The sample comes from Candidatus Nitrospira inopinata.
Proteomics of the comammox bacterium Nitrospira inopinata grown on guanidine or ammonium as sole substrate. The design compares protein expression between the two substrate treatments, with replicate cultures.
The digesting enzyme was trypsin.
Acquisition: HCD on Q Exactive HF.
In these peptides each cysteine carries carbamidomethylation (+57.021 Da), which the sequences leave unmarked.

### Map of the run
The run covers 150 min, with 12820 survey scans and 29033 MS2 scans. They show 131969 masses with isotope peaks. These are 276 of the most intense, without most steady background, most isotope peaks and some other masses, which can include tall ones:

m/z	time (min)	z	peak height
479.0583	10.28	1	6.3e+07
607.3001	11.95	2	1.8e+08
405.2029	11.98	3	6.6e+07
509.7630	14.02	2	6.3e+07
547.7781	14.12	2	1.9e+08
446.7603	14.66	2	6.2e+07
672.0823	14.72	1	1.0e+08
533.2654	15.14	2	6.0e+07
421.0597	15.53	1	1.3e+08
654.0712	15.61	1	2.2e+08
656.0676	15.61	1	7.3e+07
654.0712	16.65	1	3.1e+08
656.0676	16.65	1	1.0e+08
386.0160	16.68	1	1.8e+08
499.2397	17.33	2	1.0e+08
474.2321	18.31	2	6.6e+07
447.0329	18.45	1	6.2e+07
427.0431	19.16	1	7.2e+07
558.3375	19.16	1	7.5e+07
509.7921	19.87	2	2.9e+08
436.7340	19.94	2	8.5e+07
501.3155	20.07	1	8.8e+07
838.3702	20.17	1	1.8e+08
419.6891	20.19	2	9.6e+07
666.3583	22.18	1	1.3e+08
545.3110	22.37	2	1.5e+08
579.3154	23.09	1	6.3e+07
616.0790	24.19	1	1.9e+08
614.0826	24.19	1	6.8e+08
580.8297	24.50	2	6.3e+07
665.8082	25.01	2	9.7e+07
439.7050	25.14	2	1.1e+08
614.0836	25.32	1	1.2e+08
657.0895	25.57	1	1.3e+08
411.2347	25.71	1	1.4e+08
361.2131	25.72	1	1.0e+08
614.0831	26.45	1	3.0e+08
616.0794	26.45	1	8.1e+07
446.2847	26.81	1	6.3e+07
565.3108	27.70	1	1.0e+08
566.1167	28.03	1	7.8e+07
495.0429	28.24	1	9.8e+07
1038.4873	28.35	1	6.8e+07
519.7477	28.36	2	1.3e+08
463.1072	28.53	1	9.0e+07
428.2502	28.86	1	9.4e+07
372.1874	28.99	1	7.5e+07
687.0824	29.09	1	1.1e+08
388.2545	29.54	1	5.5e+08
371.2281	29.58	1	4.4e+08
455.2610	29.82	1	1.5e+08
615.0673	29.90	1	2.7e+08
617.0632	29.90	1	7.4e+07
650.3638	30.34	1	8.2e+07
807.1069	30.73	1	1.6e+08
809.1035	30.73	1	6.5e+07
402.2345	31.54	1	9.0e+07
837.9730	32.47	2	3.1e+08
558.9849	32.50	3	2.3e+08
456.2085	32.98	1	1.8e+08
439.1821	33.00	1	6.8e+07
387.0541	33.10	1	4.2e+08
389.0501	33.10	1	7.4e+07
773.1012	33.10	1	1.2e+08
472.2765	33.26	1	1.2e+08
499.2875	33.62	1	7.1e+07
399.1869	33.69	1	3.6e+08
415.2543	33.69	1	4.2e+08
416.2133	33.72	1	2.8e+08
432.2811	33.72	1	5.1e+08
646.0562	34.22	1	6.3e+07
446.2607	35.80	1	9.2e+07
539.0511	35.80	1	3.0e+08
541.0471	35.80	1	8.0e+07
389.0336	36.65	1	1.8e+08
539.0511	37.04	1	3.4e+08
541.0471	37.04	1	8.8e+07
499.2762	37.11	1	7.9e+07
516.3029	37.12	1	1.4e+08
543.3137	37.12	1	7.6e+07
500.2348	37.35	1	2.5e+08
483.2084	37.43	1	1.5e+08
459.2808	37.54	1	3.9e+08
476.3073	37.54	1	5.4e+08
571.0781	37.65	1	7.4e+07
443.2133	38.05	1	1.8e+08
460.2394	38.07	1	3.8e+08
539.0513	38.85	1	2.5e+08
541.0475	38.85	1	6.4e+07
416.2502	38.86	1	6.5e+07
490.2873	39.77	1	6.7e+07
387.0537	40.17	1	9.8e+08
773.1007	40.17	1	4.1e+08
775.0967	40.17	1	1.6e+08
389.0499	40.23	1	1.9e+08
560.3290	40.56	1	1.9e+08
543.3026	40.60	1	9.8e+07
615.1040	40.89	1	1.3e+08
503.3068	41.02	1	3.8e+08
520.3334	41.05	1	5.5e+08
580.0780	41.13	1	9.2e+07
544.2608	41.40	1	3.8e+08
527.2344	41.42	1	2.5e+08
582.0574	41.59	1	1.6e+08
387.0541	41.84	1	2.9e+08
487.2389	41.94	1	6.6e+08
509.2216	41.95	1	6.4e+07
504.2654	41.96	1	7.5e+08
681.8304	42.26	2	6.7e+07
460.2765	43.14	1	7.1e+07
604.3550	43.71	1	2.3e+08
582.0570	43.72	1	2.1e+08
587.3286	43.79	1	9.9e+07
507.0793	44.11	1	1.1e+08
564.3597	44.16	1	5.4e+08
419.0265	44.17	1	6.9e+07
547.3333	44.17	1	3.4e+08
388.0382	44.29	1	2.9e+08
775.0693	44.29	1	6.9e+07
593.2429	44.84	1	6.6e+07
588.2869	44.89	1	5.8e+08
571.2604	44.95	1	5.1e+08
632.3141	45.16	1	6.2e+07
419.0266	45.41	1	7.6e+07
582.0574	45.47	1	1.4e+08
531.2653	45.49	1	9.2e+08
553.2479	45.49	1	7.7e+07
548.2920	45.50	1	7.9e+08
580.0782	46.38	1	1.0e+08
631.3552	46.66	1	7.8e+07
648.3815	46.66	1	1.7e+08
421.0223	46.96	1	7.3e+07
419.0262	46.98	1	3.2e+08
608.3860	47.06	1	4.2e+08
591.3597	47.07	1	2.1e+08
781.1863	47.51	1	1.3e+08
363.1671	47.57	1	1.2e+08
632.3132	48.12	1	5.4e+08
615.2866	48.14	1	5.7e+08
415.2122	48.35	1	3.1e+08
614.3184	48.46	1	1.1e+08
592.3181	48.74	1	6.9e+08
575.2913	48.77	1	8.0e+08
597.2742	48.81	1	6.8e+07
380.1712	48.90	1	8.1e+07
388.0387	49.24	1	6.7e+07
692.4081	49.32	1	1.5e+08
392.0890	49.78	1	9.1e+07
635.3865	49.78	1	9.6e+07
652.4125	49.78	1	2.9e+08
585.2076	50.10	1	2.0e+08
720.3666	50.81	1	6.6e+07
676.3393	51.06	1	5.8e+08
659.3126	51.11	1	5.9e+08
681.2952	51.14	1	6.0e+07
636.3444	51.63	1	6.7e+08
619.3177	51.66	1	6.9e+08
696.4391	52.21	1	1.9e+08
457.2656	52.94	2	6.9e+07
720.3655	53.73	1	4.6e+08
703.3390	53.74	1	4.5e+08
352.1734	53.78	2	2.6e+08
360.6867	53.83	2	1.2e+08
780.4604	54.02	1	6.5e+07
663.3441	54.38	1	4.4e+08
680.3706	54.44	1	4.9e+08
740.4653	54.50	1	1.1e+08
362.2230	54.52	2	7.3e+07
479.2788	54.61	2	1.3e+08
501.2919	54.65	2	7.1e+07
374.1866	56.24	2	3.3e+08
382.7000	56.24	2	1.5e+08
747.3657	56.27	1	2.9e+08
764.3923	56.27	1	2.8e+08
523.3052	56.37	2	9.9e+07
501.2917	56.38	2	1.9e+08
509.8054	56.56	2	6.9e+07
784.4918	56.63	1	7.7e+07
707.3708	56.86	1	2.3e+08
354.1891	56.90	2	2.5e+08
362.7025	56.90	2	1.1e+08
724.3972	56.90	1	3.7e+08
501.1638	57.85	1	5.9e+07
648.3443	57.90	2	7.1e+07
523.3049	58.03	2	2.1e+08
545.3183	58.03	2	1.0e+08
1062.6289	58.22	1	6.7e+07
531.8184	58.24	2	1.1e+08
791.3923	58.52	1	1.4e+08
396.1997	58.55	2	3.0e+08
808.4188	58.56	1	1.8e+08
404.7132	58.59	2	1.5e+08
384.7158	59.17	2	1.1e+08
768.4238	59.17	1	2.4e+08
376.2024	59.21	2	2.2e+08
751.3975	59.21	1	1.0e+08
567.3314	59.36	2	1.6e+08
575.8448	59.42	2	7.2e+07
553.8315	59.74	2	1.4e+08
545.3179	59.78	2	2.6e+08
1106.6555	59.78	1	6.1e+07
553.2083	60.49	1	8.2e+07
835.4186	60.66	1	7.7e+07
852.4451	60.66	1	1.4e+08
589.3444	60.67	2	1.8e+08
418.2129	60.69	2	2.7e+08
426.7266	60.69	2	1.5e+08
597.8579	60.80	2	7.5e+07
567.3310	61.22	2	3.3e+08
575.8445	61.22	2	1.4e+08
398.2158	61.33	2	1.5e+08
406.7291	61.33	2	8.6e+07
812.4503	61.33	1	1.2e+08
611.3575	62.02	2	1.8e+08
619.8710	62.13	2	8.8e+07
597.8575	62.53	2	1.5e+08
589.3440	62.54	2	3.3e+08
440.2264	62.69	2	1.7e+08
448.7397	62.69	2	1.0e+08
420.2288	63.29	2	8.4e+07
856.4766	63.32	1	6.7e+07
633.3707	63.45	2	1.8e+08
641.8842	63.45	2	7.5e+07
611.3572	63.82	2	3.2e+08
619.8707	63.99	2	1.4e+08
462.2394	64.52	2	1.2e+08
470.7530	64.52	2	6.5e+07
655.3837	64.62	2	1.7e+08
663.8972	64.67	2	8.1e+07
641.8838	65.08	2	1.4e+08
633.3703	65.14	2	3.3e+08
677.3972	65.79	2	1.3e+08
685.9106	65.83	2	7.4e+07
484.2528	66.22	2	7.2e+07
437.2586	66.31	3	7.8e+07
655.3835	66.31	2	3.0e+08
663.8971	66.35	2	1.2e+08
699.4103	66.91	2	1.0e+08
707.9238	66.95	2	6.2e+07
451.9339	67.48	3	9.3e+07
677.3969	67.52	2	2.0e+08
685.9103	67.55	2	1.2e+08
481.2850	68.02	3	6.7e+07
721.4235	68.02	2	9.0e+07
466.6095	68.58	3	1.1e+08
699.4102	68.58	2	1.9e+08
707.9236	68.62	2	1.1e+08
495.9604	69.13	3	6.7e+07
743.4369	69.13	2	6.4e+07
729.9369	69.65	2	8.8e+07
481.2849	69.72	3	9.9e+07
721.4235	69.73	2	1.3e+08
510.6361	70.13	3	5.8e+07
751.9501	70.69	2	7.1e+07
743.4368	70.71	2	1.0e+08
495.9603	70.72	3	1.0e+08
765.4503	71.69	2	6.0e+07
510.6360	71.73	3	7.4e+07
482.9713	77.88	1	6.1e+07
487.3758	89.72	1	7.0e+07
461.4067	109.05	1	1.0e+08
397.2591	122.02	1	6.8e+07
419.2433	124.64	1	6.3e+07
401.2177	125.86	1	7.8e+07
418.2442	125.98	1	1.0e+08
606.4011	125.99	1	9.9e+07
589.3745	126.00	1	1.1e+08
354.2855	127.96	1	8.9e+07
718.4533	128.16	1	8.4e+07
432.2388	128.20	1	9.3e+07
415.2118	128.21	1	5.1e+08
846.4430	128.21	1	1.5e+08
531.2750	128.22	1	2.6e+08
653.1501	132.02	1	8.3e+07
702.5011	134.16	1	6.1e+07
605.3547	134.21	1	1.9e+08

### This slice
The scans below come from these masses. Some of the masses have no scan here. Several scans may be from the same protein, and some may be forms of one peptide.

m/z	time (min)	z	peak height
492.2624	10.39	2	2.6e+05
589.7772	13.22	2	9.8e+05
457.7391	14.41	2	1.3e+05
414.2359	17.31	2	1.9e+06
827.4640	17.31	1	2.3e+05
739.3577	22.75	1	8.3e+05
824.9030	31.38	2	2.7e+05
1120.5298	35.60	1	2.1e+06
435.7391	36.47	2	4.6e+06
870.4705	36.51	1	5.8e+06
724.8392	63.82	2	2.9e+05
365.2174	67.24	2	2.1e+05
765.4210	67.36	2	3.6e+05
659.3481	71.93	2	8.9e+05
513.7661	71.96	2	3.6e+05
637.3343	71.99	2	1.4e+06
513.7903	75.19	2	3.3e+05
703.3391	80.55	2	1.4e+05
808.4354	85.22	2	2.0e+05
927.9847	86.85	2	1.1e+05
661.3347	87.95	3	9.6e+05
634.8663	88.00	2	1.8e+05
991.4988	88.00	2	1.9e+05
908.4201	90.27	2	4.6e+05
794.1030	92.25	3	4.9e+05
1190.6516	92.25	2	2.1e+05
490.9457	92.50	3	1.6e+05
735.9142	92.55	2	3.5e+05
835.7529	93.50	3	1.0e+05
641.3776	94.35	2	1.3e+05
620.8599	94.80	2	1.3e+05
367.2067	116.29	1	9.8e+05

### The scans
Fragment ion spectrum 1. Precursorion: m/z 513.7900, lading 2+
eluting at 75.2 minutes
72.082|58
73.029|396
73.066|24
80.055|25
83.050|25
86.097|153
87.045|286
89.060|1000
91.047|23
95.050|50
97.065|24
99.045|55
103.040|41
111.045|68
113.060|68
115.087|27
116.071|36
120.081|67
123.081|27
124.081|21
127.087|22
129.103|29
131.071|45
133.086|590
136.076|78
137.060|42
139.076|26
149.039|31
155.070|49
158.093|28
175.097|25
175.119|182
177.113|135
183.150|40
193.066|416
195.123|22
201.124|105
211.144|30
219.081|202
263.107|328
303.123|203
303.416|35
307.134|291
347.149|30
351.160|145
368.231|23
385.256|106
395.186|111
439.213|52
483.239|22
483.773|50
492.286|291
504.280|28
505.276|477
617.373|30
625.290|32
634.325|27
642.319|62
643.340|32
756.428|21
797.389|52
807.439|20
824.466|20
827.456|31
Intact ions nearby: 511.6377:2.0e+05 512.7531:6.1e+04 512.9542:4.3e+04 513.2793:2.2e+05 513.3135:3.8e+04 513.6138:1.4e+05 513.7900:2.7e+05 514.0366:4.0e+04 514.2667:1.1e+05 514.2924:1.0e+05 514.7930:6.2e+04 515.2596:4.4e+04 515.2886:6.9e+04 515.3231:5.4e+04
Interpreted peaks:
immonium L/I: 86.097
y1-NH3: 158.093
y1: 175.119
y3-NH3: 368.231
y3: 385.256
parent-NH3^2: 505.276
b5-NH3: 625.290
b5: 642.319
y5: 643.340
y6: 756.428
y7: 827.456
First choice: (+43.01)-RALEEPIR
ID confidence: 65%

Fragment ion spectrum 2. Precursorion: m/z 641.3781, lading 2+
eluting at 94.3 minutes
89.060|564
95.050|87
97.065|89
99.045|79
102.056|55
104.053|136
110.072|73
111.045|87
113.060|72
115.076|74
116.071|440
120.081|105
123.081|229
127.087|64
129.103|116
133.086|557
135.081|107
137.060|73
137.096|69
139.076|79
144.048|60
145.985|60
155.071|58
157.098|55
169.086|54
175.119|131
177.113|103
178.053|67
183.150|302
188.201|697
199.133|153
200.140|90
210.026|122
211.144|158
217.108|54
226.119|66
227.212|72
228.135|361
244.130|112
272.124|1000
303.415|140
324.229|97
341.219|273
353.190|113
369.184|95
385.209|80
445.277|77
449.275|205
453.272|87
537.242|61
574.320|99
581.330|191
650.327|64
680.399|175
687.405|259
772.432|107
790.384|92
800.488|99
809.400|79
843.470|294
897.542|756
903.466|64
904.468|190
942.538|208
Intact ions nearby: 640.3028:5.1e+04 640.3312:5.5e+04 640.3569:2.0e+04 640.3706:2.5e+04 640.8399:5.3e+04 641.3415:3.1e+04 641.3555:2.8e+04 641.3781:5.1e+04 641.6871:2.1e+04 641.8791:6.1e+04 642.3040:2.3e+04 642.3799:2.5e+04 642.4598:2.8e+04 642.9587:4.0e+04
Interpreted peaks:
immonium E: 102.056
y1-H2O: 129.103
y2-H2O: 200.140
a2: 244.130
b2: 272.124
int. LLP: 324.229
b3: 385.209
y4: 445.277
y8^2: 449.275
int. PILE: 453.272
y5: 574.320
int. PILEQ: 581.330
int. PILEQV: 680.399
y6: 687.405
y7: 800.488
y8: 897.542
First choice: (+43.01)-DLLPILEQVAK
ID confidence: 65%

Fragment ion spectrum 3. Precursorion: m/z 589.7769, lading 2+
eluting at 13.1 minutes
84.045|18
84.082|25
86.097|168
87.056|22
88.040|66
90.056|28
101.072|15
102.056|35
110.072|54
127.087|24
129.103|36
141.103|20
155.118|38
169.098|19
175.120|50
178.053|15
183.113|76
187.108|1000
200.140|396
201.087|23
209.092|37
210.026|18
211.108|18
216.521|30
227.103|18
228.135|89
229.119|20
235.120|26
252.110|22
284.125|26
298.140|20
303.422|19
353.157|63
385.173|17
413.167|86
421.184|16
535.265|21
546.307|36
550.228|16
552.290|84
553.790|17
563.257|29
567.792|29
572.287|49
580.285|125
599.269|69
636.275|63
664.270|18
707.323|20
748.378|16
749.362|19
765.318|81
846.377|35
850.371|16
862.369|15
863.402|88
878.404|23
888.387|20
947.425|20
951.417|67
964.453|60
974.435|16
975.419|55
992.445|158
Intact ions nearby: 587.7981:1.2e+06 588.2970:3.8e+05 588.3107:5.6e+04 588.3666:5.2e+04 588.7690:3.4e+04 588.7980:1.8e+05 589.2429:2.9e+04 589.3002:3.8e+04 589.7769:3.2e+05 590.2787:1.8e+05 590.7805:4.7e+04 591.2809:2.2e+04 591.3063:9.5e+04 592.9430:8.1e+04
Interpreted peaks:
immonium E-H2O: 84.045
immonium L/I: 86.097
a1: 87.056
immonium D: 88.040
y1: 90.056
immonium E: 102.056
immonium H: 110.072
y2-H2O: 169.098
y2: 187.108
a2: 200.140
int. EP-H2O: 209.092
b2-NH3: 211.108
int. EP: 227.103
b2: 228.135
int. HP: 235.120
int. NH: 252.110
int. PAD: 284.125
y3-H2O: 298.140
int. TNH: 353.157
y4-H2O: 413.167
int. HPAD: 421.184
a5: 552.290
b5-NH3: 563.257
b5: 580.285
y6: 599.269
b7: 748.378
b8-NH3: 846.377
y8: 850.371
b8: 863.402
y9: 951.417
a9: 964.453
b9-H2O: 974.435
b9-NH3: 975.419
b9: 992.445
First choice: NLTNHPADEPA
ID confidence: 99%

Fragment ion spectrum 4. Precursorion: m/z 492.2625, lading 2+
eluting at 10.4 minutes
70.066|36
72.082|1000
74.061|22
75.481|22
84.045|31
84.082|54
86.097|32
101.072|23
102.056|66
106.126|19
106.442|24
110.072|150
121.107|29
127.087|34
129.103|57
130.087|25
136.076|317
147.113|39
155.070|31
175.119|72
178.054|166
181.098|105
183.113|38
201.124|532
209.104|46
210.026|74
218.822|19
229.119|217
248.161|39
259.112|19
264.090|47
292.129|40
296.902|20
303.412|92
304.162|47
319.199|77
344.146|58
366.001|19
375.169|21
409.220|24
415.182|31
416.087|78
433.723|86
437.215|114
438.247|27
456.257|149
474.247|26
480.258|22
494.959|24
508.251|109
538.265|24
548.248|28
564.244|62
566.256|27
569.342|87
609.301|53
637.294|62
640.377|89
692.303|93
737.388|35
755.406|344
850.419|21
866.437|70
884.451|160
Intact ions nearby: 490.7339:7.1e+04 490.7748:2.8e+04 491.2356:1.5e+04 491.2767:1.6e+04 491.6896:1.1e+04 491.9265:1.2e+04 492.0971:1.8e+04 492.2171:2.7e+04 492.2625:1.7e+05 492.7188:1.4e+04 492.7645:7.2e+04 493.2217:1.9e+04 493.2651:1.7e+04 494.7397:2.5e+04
Interpreted peaks:
immonium V: 72.082
immonium T: 74.061
immonium E-H2O: 84.045
immonium K-NH3: 84.082
immonium L/I: 86.097
immonium E: 102.056
immonium H: 110.072
y1-H2O: 129.103
y1-NH3: 130.087
y1: 147.113
a2: 201.124
int. HA: 209.104
b2: 229.119
y2: 248.161
y3: 319.199
b3: 344.146
b4: 415.182
y8-H2O^2: 433.723
int. DALH: 437.215
y4-H2O: 438.247
y4: 456.257
y5: 569.342
y6: 640.377
y7-H2O: 737.388
y7: 755.406
y8-H2O: 866.437
y8: 884.451
First choice: VEDALHATK
ID confidence: 99%

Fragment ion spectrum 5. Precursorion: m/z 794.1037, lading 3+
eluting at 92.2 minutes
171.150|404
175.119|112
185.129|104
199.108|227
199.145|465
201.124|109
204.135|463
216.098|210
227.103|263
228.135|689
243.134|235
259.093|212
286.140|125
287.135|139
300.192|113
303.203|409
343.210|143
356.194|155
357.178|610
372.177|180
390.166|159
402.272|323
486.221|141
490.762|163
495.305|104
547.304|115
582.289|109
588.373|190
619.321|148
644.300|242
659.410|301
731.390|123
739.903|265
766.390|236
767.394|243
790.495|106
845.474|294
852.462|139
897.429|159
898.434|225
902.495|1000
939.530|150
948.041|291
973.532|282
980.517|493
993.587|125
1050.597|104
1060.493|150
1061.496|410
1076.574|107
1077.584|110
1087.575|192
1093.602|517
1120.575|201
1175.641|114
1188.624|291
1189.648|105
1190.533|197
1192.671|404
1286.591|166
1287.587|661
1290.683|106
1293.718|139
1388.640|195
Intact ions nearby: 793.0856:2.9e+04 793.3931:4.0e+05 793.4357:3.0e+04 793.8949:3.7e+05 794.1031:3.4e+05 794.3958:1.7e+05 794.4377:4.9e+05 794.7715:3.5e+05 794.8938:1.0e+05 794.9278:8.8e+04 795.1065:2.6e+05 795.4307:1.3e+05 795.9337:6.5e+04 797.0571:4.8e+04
Interpreted peaks:
int. VV-CO: 171.150
int. EP-CO: 199.108
int. VV: 199.145
int. VT: 201.124
y2: 204.135
int. TN: 216.098
int. EP: 227.103
b2: 228.135
int. LE: 243.134
int. EE: 259.093
int. TNA: 287.135
y3: 303.203
b3: 357.178
int. LEE: 372.177
y4: 402.272
b4: 486.221
b8^2: 490.762
int. PIRQ: 495.305
b9^2: 547.304
y6: 588.373
y7: 659.410
b13-NH3^2: 731.390
b13^2: 739.903
y9: 845.474
b7: 852.462
y10: 902.495
y19-NH3^2: 939.530
y19^2: 948.041
y11: 973.532
b8: 980.517
b9-NH3: 1076.574
b9-NH3 13C: 1077.584
y12: 1087.575
b9: 1093.602
b10-NH3: 1175.641
y13: 1188.624
b10: 1192.671
b11: 1293.718
First choice: (+43.01)-ALEEPIRQIVTNAGGEASVVVGK
ID confidence: 85%

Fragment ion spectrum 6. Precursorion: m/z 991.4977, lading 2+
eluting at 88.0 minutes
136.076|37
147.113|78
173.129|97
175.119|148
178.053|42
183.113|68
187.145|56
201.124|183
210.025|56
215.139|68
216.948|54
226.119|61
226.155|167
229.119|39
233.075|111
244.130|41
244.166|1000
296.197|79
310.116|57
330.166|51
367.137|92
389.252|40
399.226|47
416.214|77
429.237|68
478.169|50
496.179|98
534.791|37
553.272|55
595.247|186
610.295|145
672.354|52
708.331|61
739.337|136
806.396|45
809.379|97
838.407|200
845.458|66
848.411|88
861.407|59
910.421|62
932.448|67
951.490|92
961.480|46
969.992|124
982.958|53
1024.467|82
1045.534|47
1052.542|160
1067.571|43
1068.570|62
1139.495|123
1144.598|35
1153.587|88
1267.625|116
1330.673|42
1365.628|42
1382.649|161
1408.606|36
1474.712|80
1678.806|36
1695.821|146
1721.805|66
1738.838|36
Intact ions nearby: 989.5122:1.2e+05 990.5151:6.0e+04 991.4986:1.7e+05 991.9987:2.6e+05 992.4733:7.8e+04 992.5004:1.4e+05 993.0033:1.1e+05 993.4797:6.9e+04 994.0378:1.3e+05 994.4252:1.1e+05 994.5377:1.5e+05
Interpreted peaks:
y1: 147.113
a2: 173.129
b2-H2O: 183.113
int. TI-CO: 187.145
b2: 201.124
int. TI: 215.139
y2-H2O: 226.155
int. ID: 229.119
y2: 244.166
b3-H2O: 296.197
int. HGD: 310.116
int. TID: 330.166
int. GHGD: 367.137
int. IVEG: 399.226
y4: 416.214
b4: 429.237
y5: 553.272
y6: 610.295
y7: 739.337
y8: 838.407
b16-NH3^2: 861.407
y9: 951.490
y10: 1052.542
y11: 1153.587
y12: 1267.625
y13-NH3: 1365.628
y13: 1382.649
b16-NH3: 1721.805
b16: 1738.838
First choice: VTIDK(+43.01)DNTTIVEGHGDPK
ID confidence: 90%

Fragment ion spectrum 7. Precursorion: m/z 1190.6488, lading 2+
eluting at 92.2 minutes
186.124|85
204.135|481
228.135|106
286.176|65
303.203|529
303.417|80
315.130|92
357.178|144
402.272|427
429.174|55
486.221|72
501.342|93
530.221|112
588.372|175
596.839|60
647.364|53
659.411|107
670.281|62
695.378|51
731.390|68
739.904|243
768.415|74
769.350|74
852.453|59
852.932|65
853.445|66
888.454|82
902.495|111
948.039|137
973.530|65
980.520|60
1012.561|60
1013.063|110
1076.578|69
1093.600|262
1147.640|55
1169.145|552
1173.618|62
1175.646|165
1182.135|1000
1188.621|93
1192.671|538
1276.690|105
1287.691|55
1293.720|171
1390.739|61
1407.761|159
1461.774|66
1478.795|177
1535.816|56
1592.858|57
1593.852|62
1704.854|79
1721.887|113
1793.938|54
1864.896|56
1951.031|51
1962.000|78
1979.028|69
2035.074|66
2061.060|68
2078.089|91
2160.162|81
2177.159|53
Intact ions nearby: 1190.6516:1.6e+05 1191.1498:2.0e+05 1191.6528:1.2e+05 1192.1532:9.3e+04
The same neutral mass and time as scan 5, whose y3, y4, y6, y7, y10, y11, y13 and y19^2 are here too. So it is probably the same peptide, although on its own this scan gives no match.
Interpreted peaks: nothing assigned
First choice: not identified

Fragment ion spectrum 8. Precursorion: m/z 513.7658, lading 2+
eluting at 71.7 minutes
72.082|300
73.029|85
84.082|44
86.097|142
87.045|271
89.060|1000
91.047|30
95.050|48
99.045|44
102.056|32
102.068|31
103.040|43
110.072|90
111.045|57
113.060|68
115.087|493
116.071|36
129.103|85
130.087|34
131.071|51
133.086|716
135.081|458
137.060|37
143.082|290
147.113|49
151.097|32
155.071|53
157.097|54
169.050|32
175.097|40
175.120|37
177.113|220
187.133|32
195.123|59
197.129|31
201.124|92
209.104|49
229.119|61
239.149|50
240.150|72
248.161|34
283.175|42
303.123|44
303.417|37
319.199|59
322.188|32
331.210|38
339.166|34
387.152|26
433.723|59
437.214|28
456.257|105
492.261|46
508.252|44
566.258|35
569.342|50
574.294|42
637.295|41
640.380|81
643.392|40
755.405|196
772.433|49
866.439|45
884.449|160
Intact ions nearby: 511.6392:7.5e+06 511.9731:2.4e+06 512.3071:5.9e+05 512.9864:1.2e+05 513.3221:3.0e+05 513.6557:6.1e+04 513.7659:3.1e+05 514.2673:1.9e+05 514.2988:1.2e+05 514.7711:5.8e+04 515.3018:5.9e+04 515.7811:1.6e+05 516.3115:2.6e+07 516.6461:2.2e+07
Against scan 4, the neutral mass is about 43.01 Da heavier. Recurring here: that scan's y1, y2, y3, y4, y5, y6, y7 and y8. Shifted by that mass: scan 4's b3 to 387.152.
Interpreted peaks:
immonium V: 72.082
immonium K-NH3: 84.082
immonium L/I: 86.097
immonium E: 102.056
immonium H: 110.072
a1: 115.087
y1-H2O: 129.103
y1-NH3: 130.087
b1: 143.082
y1: 147.113
y2: 248.161
y3: 319.199
int. ALH: 322.188
b3: 387.152
y8-H2O^2: 433.723
int. DALH: 437.214
y4: 456.257
y5: 569.342
y6: 640.380
y7: 755.405
y8-H2O: 866.439
y8: 884.449
First choice: (+43.01)-VEDALHATK
ID confidence: 85%

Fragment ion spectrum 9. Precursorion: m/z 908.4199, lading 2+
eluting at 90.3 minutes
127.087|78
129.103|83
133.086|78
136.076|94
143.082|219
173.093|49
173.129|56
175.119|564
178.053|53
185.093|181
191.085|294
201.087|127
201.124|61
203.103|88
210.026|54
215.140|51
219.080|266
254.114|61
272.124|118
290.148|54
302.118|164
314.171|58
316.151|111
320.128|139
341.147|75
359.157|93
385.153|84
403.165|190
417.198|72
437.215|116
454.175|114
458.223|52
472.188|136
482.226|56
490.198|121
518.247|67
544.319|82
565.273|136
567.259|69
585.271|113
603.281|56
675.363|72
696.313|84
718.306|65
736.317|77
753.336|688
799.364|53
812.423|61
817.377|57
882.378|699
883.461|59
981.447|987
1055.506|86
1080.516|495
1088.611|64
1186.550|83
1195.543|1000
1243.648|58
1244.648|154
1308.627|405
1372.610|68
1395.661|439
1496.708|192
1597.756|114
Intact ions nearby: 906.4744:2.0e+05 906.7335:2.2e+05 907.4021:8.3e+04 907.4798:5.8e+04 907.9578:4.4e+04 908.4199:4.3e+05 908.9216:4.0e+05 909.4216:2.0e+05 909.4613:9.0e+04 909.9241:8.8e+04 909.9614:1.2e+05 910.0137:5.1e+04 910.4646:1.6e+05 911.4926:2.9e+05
Interpreted peaks:
int. SL-CO: 173.129
y1: 175.119
int. TT-H2O: 185.093
a2: 191.085
int. SL: 201.124
int. TT: 203.103
b2: 219.080
y2: 290.148
b3-H2O: 302.118
int. DVV: 314.171
int. SLD: 316.151
b3: 320.128
b4-H2O: 403.165
int. TSLD: 417.198
y3: 437.215
y8-H2O^2: 482.226
b5-H2O: 490.198
y4: 565.273
b6-H2O: 603.281
y5: 696.313
b7-H2O: 718.306
b7: 736.317
y6: 753.336
b8-H2O: 817.377
y7: 882.378
y8: 981.447
y9: 1080.516
y10: 1195.543
y11: 1308.627
y12: 1395.661
y13: 1496.708
y14: 1597.756
First choice: SMTTSLDVVEGMQFDR
ID confidence: 99%

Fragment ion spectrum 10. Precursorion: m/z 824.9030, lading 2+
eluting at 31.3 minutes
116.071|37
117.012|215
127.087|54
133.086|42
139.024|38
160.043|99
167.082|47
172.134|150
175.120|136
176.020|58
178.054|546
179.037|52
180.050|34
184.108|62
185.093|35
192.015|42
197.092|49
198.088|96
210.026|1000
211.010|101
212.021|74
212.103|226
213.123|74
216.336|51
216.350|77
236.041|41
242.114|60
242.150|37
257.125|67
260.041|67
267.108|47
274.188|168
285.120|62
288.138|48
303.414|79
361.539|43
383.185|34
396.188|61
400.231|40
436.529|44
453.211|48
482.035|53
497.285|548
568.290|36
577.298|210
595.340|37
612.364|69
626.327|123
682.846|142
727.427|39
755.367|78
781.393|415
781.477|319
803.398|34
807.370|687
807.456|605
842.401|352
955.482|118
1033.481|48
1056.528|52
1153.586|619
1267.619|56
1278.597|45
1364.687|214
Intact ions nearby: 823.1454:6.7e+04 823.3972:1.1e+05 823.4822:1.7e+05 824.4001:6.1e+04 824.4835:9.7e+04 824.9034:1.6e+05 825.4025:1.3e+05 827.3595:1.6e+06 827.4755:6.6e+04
Interpreted peaks:
y1: 175.120
b2: 198.088
a3: 257.125
b3-H2O: 267.108
b3: 285.120
int. PSPN: 396.188
y3: 400.231
y4: 497.285
y10-H2O^2: 568.290
y10^2: 577.298
y5: 626.327
y12^2: 682.846
y6: 755.367
y7: 842.401
y8: 955.482
y9: 1056.528
y10: 1153.586
y11: 1267.619
y12: 1364.687
First choice: (+43.01)-GPSPNPTLSEEPPQR
ID confidence: 80%

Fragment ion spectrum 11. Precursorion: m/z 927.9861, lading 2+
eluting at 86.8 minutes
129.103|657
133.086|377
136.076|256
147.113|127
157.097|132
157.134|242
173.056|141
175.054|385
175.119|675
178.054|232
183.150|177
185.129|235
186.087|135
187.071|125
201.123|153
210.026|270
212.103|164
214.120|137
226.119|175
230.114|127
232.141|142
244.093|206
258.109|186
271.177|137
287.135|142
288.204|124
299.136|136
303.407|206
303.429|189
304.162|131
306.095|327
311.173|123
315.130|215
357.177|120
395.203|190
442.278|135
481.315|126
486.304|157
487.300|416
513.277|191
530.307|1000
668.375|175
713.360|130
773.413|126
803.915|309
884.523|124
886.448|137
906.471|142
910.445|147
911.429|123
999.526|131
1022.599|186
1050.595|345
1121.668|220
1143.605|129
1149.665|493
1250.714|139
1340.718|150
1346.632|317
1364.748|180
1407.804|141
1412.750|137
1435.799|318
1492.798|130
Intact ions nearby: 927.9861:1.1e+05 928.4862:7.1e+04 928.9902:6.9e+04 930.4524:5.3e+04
Interpreted peaks:
a2: 157.134
b2: 185.129
a9: 1022.599
b9: 1050.595
a10: 1121.668
b10: 1149.665
b11: 1250.714
b12: 1364.748
a13: 1407.804
y14: 1412.750
b13: 1435.799
b14: 1492.798
First choice: ALEEPIRQIVTNAGGEAS
ID confidence: 80%

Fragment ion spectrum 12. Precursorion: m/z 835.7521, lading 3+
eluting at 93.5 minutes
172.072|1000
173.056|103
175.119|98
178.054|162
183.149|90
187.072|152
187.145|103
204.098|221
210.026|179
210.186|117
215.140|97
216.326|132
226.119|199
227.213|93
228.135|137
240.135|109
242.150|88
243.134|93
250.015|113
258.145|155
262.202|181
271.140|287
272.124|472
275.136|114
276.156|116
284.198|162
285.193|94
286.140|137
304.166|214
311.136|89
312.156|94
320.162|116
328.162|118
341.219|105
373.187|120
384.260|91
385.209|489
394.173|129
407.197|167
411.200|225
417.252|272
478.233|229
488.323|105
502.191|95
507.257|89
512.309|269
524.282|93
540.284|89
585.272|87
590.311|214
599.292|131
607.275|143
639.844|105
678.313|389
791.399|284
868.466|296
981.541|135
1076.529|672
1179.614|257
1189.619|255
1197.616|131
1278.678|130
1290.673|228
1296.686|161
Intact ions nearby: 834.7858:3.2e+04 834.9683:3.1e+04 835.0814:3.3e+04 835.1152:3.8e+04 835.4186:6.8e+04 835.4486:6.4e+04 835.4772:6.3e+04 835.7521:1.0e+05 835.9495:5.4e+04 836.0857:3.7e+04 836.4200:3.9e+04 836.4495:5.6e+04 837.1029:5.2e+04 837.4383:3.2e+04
Interpreted peaks:
y2-H2O: 258.145
int. AEA: 272.124
y2: 276.156
int. IGD: 286.140
int. IAEA: 385.209
y3: 407.197
y4: 478.233
b12-H2O^2: 599.292
y5: 607.275
y6: 678.313
y7: 791.399
y10: 1076.529
y11: 1189.619
y12: 1290.673
First choice: SQVGTISANNDKTIGDLIAEAMEK
ID confidence: 90%

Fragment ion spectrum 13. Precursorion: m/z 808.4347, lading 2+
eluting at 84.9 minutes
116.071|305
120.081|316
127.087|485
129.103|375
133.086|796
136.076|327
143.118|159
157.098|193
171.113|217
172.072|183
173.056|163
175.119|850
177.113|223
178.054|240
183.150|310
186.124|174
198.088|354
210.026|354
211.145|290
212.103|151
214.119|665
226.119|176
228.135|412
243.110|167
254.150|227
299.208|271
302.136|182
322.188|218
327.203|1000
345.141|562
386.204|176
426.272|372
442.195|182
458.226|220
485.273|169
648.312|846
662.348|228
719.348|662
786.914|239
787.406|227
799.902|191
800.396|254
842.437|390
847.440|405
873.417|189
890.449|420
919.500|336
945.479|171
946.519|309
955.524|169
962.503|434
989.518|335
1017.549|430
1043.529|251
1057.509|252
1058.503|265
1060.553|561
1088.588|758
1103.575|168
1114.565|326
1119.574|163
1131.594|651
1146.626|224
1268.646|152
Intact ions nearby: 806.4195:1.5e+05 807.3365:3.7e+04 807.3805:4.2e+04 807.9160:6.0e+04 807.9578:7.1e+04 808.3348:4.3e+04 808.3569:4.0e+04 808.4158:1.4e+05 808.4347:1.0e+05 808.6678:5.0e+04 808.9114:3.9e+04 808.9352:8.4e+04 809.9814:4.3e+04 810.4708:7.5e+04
Interpreted peaks:
immonium F: 120.081
y1: 175.119
int. APG: 226.119
b3-H2O: 254.150
int. LNV: 327.203
b4: 386.204
b5: 485.273
y6: 648.312
y7: 719.348
y8-NH3: 873.417
y8: 890.449
y9: 989.518
y10-NH3: 1043.529
y10: 1060.553
y11-NH3: 1114.565
y11: 1131.594
First choice: GTLNVAAVK(+43.01)APGFGDR
ID confidence: 90%

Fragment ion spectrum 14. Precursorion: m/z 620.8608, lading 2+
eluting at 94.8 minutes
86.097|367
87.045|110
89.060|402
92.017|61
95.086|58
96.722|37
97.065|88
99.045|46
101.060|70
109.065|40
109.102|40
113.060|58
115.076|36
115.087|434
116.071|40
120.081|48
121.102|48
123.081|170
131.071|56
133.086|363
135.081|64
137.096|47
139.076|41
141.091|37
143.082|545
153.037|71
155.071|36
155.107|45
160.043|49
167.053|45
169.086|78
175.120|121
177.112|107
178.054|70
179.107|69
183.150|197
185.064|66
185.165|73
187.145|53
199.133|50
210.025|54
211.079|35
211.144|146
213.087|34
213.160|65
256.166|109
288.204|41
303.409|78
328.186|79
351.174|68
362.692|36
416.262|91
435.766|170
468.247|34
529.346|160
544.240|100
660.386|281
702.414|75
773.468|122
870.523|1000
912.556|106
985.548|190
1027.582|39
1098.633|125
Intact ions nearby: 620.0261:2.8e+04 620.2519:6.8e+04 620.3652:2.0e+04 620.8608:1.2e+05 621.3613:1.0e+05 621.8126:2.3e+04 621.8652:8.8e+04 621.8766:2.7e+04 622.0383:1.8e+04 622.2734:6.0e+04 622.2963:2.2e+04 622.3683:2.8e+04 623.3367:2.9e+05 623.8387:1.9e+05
Interpreted peaks:
immonium L/I: 86.097
a1: 115.087
b1: 143.082
y1: 175.120
int. PL-CO: 183.150
int. PL: 211.144
int. DP: 213.087
b2: 256.166
y2: 288.204
y3: 416.262
y7^2: 435.766
b4: 468.247
y4: 529.346
y5: 660.386
y6: 773.468
y7: 870.523
y8: 985.548
y9: 1098.633
First choice: (+43.01)-VLDPLMLQLR
ID confidence: 90%

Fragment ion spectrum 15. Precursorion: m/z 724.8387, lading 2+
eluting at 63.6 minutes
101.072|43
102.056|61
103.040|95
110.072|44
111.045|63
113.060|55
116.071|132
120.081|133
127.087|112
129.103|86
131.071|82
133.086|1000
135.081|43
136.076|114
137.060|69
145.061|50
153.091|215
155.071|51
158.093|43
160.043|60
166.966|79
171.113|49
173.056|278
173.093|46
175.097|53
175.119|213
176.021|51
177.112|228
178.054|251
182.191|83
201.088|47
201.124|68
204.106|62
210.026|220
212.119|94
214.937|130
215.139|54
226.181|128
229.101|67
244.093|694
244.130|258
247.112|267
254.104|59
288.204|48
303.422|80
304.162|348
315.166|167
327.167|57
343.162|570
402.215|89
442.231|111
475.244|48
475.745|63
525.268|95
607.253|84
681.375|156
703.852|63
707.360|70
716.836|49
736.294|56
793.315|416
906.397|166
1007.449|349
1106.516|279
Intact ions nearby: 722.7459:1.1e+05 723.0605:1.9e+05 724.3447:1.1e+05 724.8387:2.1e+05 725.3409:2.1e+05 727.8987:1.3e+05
Interpreted peaks:
immonium E: 102.056
a1: 145.061
y1-NH3: 158.093
int. AV: 171.113
b1: 173.056
y1: 175.119
int. VT: 201.124
int. TL: 215.139
b2: 244.093
y2: 304.162
a3: 315.166
b3: 343.162
b4: 442.231
b5-H2O: 525.268
y5: 607.253
y6: 736.294
y7: 793.315
y8: 906.397
y9: 1007.449
y10: 1106.516
First choice: (+43.01)-EAVVTLGEMGDER
ID confidence: 90%

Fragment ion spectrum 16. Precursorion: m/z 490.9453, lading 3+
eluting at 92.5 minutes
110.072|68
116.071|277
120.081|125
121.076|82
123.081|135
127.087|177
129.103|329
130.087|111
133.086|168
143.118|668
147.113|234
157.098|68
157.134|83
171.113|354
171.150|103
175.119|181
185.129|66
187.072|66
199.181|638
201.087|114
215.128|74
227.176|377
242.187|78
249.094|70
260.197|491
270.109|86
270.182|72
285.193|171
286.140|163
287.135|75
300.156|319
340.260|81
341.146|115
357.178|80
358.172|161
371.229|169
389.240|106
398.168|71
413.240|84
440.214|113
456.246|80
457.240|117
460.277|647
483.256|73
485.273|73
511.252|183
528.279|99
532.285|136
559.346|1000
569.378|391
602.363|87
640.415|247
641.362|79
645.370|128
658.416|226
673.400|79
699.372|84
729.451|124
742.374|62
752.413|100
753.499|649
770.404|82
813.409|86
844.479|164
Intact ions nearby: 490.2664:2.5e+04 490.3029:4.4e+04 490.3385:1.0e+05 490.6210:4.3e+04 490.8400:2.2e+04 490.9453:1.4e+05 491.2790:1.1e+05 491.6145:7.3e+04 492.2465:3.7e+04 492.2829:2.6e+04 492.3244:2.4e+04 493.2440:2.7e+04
Interpreted peaks:
y1-H2O: 129.103
y1-NH3: 130.087
a2: 143.118
y1: 147.113
b2: 171.113
int. DA: 187.072
int. AE: 201.087
y2-H2O: 242.187
y2: 260.197
int. AVV: 270.182
b3: 286.140
int. DK(+43.01): 287.135
int. VAE: 300.156
int. AVDA: 357.178
int. DK(+43.01)A: 358.172
y3-H2O: 371.229
y3: 389.240
int. VAEL: 413.240
b4-NH3: 440.214
b4: 457.240
y4: 460.277
parent-NH3^3: 485.273
b5-NH3: 511.252
b5: 528.279
y5: 559.346
y6: 658.416
y7: 729.451
b7: 742.374
b8: 813.409
y8: 844.479
First choice: GIDK(+43.01)AVDAVVAELK
ID confidence: 90%

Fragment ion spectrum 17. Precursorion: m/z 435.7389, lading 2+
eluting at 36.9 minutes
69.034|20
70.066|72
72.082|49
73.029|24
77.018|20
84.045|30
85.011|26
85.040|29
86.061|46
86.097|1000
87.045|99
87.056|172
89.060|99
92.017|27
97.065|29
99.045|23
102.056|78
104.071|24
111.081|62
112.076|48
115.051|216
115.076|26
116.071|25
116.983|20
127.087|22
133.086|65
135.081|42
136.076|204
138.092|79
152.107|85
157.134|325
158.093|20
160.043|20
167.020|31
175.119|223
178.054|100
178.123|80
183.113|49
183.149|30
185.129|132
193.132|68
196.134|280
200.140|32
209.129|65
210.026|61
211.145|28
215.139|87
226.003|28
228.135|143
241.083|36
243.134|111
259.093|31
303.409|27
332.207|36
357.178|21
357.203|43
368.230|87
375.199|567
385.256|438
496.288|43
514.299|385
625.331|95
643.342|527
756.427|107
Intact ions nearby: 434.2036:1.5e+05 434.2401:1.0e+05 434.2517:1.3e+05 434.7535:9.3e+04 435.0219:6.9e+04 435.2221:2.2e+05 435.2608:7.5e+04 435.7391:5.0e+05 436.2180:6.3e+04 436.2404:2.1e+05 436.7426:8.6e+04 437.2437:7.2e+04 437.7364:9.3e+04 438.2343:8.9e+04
Interpreted peaks:
immonium P: 70.066
immonium E-H2O: 84.045
immonium L/I: 86.097
a1: 87.056
immonium E: 102.056
b1: 115.051
y1-NH3: 158.093
y1: 175.119
int. PI-CO: 183.149
a2: 200.140
int. PI: 211.145
int. LE-CO: 215.139
b2: 228.135
int. EE-H2O: 241.083
int. LE: 243.134
int. EE: 259.093
b3: 357.178
y3-NH3: 368.230
y3: 385.256
y4-H2O: 496.288
y4: 514.299
y5-H2O: 625.331
y5: 643.342
y6: 756.427
First choice: (+43.01)-ALEEPIR
ID confidence: 90%

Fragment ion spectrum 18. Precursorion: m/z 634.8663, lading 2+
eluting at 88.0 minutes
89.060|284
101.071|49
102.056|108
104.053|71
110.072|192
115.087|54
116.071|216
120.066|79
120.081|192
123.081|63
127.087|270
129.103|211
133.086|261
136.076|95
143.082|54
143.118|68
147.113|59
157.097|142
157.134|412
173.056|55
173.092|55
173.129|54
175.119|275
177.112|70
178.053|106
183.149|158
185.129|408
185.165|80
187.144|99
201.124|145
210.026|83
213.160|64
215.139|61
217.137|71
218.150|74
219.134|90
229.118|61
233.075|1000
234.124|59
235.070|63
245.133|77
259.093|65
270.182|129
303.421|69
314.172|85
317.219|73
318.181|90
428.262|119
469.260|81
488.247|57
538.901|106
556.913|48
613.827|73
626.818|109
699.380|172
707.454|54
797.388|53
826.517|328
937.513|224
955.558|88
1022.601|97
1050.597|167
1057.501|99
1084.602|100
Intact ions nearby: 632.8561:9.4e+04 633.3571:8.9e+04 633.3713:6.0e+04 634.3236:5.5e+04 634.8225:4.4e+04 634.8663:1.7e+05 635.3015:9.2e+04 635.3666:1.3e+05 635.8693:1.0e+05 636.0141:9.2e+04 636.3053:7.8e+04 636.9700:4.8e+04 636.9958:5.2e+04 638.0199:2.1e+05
Interpreted peaks:
immonium Q: 101.071
y1-H2O: 102.056
y1: 120.066
a2: 157.134
b2: 185.129
y2-H2O: 201.124
y2: 219.134
b3: 314.172
b8^2: 469.260
int. PIRQIV: 707.454
y7: 826.517
b8: 937.513
y8: 955.558
a9: 1022.601
b9: 1050.597
y9: 1084.602
First choice: ALEEPIRQIVT
ID confidence: 99%

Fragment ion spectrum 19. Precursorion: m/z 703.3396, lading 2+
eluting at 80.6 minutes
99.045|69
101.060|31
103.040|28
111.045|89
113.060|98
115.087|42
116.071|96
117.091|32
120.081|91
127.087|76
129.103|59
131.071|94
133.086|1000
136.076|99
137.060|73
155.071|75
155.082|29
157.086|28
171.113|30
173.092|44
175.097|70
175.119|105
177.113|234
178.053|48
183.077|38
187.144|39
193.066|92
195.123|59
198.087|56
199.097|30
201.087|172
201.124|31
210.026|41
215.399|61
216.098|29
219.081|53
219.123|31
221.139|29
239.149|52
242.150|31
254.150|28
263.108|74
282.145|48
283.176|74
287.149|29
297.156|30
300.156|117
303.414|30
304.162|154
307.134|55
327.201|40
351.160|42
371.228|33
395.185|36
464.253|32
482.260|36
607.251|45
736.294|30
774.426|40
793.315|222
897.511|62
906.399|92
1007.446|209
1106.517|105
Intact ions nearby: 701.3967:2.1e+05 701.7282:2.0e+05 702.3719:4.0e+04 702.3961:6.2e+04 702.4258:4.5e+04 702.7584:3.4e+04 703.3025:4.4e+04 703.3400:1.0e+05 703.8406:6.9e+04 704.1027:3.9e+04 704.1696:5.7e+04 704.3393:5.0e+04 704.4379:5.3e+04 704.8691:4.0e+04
Compared with scan 15, this peptide measures about 43.00 Da lighter. Shared peaks include scan 15's y1, y2, y5, y6, y7, y8, y9 and y10. Shifted by that mass: that scan's b3 to 300.156.
Interpreted peaks:
a2: 173.092
y1: 175.119
b2-H2O: 183.077
b2: 201.087
b3-H2O: 282.145
b3: 300.156
y2: 304.162
int. AVVT: 371.228
b5-H2O: 482.260
y5: 607.251
y6: 736.294
y7: 793.315
y8: 906.399
y9: 1007.446
y10: 1106.517
First choice: EAVVTLGEMGDER
ID confidence: 99%

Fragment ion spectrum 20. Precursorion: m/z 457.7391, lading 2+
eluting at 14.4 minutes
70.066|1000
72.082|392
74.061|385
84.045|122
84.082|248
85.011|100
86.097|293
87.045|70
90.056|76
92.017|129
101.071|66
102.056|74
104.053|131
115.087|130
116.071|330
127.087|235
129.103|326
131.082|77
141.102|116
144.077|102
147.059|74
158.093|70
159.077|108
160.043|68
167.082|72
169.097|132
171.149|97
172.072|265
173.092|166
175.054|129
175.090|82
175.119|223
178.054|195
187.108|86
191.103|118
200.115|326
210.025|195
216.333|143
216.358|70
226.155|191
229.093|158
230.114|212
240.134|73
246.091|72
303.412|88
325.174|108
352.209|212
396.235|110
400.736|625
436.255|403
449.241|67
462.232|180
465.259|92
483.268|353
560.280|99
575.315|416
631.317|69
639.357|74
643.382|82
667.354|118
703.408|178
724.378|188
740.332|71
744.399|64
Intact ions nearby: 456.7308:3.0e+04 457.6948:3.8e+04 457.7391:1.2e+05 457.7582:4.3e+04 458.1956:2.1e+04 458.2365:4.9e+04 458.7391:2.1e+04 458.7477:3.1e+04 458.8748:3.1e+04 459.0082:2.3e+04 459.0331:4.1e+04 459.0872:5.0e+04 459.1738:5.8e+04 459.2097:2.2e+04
Interpreted peaks:
immonium P: 70.066
immonium V: 72.082
immonium T: 74.061
y1: 90.056
y2-H2O: 173.092
y2: 191.103
b1: 200.115
y3-H2O: 230.114
b6-H2O^2: 325.174
b3: 396.235
b4-H2O: 465.259
b4: 483.268
a6: 639.357
b6: 667.354
b7: 724.378
First choice: (+43.01)-RPVSPSGTA
ID confidence: 85%

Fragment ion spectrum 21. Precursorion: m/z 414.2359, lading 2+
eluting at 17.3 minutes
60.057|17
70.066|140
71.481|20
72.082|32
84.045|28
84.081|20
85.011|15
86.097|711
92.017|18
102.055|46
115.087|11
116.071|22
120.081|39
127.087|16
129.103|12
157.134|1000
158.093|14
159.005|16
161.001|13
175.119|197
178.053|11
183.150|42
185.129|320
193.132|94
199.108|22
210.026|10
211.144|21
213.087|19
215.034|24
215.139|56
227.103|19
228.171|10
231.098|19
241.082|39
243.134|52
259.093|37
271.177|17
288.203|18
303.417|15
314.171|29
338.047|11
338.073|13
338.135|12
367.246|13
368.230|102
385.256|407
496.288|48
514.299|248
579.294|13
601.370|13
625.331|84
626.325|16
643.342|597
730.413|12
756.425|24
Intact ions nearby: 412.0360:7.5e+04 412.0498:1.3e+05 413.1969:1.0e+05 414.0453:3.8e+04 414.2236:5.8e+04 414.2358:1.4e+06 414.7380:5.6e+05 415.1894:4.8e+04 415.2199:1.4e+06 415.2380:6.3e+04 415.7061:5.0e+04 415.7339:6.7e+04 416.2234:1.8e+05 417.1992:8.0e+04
Compared with scan 17, this peptide measures about 43.01 Da lighter. Shared peaks include that scan's y1, y3, y4, y5 and y6. Moved by the same mass: scan 17's b2 to 185.129, b3 to 314.171.
Interpreted peaks:
immonium P: 70.066
immonium E-H2O: 84.045
immonium L/I: 86.097
immonium E: 102.055
a2: 157.134
y1-NH3: 158.093
y1: 175.119
int. PI-CO: 183.150
b2: 185.129
int. EP-CO: 199.108
int. PI: 211.144
int. LE-CO: 215.139
int. EP: 227.103
int. EE-CO: 231.098
int. EE-H2O: 241.082
int. LE: 243.134
int. EE: 259.093
y2-NH3: 271.177
y2: 288.203
b3: 314.171
y3-H2O: 367.246
y3-NH3: 368.230
y3: 385.256
y4-H2O: 496.288
y4: 514.299
y5-H2O: 625.331
y5: 643.342
y6: 756.425
First choice: ALEEPIR
ID confidence: 99%

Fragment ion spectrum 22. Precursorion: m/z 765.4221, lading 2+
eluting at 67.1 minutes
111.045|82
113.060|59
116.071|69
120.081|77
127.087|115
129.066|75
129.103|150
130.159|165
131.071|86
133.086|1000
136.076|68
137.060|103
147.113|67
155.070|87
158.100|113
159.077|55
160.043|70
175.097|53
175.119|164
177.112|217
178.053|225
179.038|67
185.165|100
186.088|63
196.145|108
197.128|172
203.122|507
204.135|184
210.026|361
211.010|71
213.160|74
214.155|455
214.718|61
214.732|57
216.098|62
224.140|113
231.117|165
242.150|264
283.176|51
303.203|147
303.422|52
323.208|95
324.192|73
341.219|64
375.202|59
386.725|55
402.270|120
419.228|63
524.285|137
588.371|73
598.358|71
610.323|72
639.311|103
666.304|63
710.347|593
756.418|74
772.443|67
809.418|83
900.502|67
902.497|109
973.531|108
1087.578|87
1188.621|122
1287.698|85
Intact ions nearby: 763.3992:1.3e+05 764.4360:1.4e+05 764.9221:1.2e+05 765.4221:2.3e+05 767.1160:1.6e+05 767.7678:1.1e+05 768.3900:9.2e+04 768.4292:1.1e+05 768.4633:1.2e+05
Interpreted peaks:
y1-H2O: 129.103
y1: 147.113
int. AGG: 186.088
y2: 204.135
a2: 214.155
b2-H2O: 224.140
b2: 242.150
y3: 303.203
b3-H2O: 323.208
b3-NH3: 324.192
b3: 341.219
y4: 402.270
y6: 588.371
b6-NH3: 610.323
y10: 902.497
y11: 973.531
y12: 1087.578
y13: 1188.621
y14: 1287.698
First choice: QIVTNAGGEASVVVGK selected as M+1
ID confidence: 99%

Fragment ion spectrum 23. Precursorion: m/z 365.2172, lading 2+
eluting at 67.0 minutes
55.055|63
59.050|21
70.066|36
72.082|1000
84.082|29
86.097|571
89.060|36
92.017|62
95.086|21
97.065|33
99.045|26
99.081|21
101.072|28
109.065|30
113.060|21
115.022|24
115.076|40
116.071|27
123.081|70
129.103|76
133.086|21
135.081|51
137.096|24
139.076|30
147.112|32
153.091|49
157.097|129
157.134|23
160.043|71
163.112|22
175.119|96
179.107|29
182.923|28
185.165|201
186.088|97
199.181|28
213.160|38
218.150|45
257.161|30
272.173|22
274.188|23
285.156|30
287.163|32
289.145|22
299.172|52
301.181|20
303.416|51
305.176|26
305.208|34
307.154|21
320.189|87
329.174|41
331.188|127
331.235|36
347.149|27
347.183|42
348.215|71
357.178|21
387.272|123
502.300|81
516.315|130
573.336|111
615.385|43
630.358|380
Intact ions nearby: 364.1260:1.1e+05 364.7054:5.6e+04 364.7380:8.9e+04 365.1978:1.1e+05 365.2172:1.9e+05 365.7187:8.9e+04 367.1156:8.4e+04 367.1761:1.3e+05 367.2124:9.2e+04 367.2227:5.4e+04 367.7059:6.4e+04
Interpreted peaks:
immonium V: 72.082
immonium L/I: 86.097
a2: 129.103
b2: 157.097
y1: 175.119
int. IV-CO: 185.165
int. IV: 213.160
y2-NH3: 257.161
y2: 274.188
int. GADI: 357.178
y3: 387.272
y4: 502.300
y5: 573.336
y6: 630.358
First choice: VGADIVR
ID confidence: 99%

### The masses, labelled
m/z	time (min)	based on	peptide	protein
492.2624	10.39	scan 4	VEDALHATK	groEL
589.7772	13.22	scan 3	NLTNHPADEPA	HEAT repeat domain-containing protein (A0A0S4KTN3)
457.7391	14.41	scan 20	(+43.01)-RPVSPSGTA	HEAT repeat domain-containing protein (A0A0S4KTN3)
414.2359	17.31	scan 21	ALEEPIR	groEL
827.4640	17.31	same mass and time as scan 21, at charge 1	ALEEPIR	groEL
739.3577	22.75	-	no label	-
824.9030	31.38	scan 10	(+43.01)-GPSPNPTLSEEPPQR (uncertain)	Putative Zn-dependent peptidase, M16 family (A0A0S4KSW6), if the peptide is right
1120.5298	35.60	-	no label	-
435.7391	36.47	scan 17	(+43.01)-ALEEPIR	groEL
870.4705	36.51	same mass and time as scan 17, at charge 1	(+43.01)-ALEEPIR	groEL
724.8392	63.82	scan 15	(+43.01)-EAVVTLGEMGDER	HEAT repeat domain-containing protein (A0A0S4KTN3)
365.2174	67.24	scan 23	VGADIVR	groEL
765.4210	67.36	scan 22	QIVTNAGGEASVVVGK selected as M+1	groEL
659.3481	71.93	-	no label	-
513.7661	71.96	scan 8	(+43.01)-VEDALHATK	groEL
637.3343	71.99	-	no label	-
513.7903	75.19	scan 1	(+43.01)-RALEEPIR (uncertain)	groEL, if the peptide is right
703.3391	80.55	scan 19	EAVVTLGEMGDER	HEAT repeat domain-containing protein (A0A0S4KTN3)
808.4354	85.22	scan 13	GTLNVAAVK(+43.01)APGFGDR	groEL
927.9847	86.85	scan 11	ALEEPIRQIVTNAGGEAS (uncertain)	groEL, if the peptide is right
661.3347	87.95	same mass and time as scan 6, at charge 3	VTIDK(+43.01)DNTTIVEGHGDPK	groEL
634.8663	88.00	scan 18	ALEEPIRQIVT	groEL
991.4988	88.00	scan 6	VTIDK(+43.01)DNTTIVEGHGDPK	groEL
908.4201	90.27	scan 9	SMTTSLDVVEGMQFDR	groEL
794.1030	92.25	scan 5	(+43.01)-ALEEPIRQIVTNAGGEASVVVGK	groEL
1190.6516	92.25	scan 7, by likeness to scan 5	(+43.01)-ALEEPIRQIVTNAGGEASVVVGK	groEL
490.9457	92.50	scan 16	GIDK(+43.01)AVDAVVAELK	groEL
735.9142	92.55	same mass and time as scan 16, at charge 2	GIDK(+43.01)AVDAVVAELK	groEL
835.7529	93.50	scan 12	SQVGTISANNDKTIGDLIAEAMEK	groEL
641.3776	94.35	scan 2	(+43.01)-DLLPILEQVAK (uncertain)	groEL, if the peptide is right
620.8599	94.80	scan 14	(+43.01)-VLDPLMLQLR	HEAT repeat domain-containing protein (A0A0S4KTN3)
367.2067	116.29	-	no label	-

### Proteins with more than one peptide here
- Scans 3, 14, 15, 19 and 20: 4 peptides of HEAT repeat domain-containing protein (NITINOP_1706, A0A0S4KTN3, Candidatus Nitrospira). These scans cover residues 4-14, 89-101, 161-170 and 280-288 of its 288 residues.
- Scans 4, 5, 6, 8, 9, 12, 13, 16, 17, 18, 21, 22 and 23: 11 peptides of Chaperonin GroEL (groEL, A0A0S4KTZ1, Candidatus Nitrospira). These scans cover residues 118-131, 144-167, 181-196, 268-283, 322-339, 395-403, 437-443 and 445-467 of its 545 residues. Scans 1, 2 and 11 may belong here too.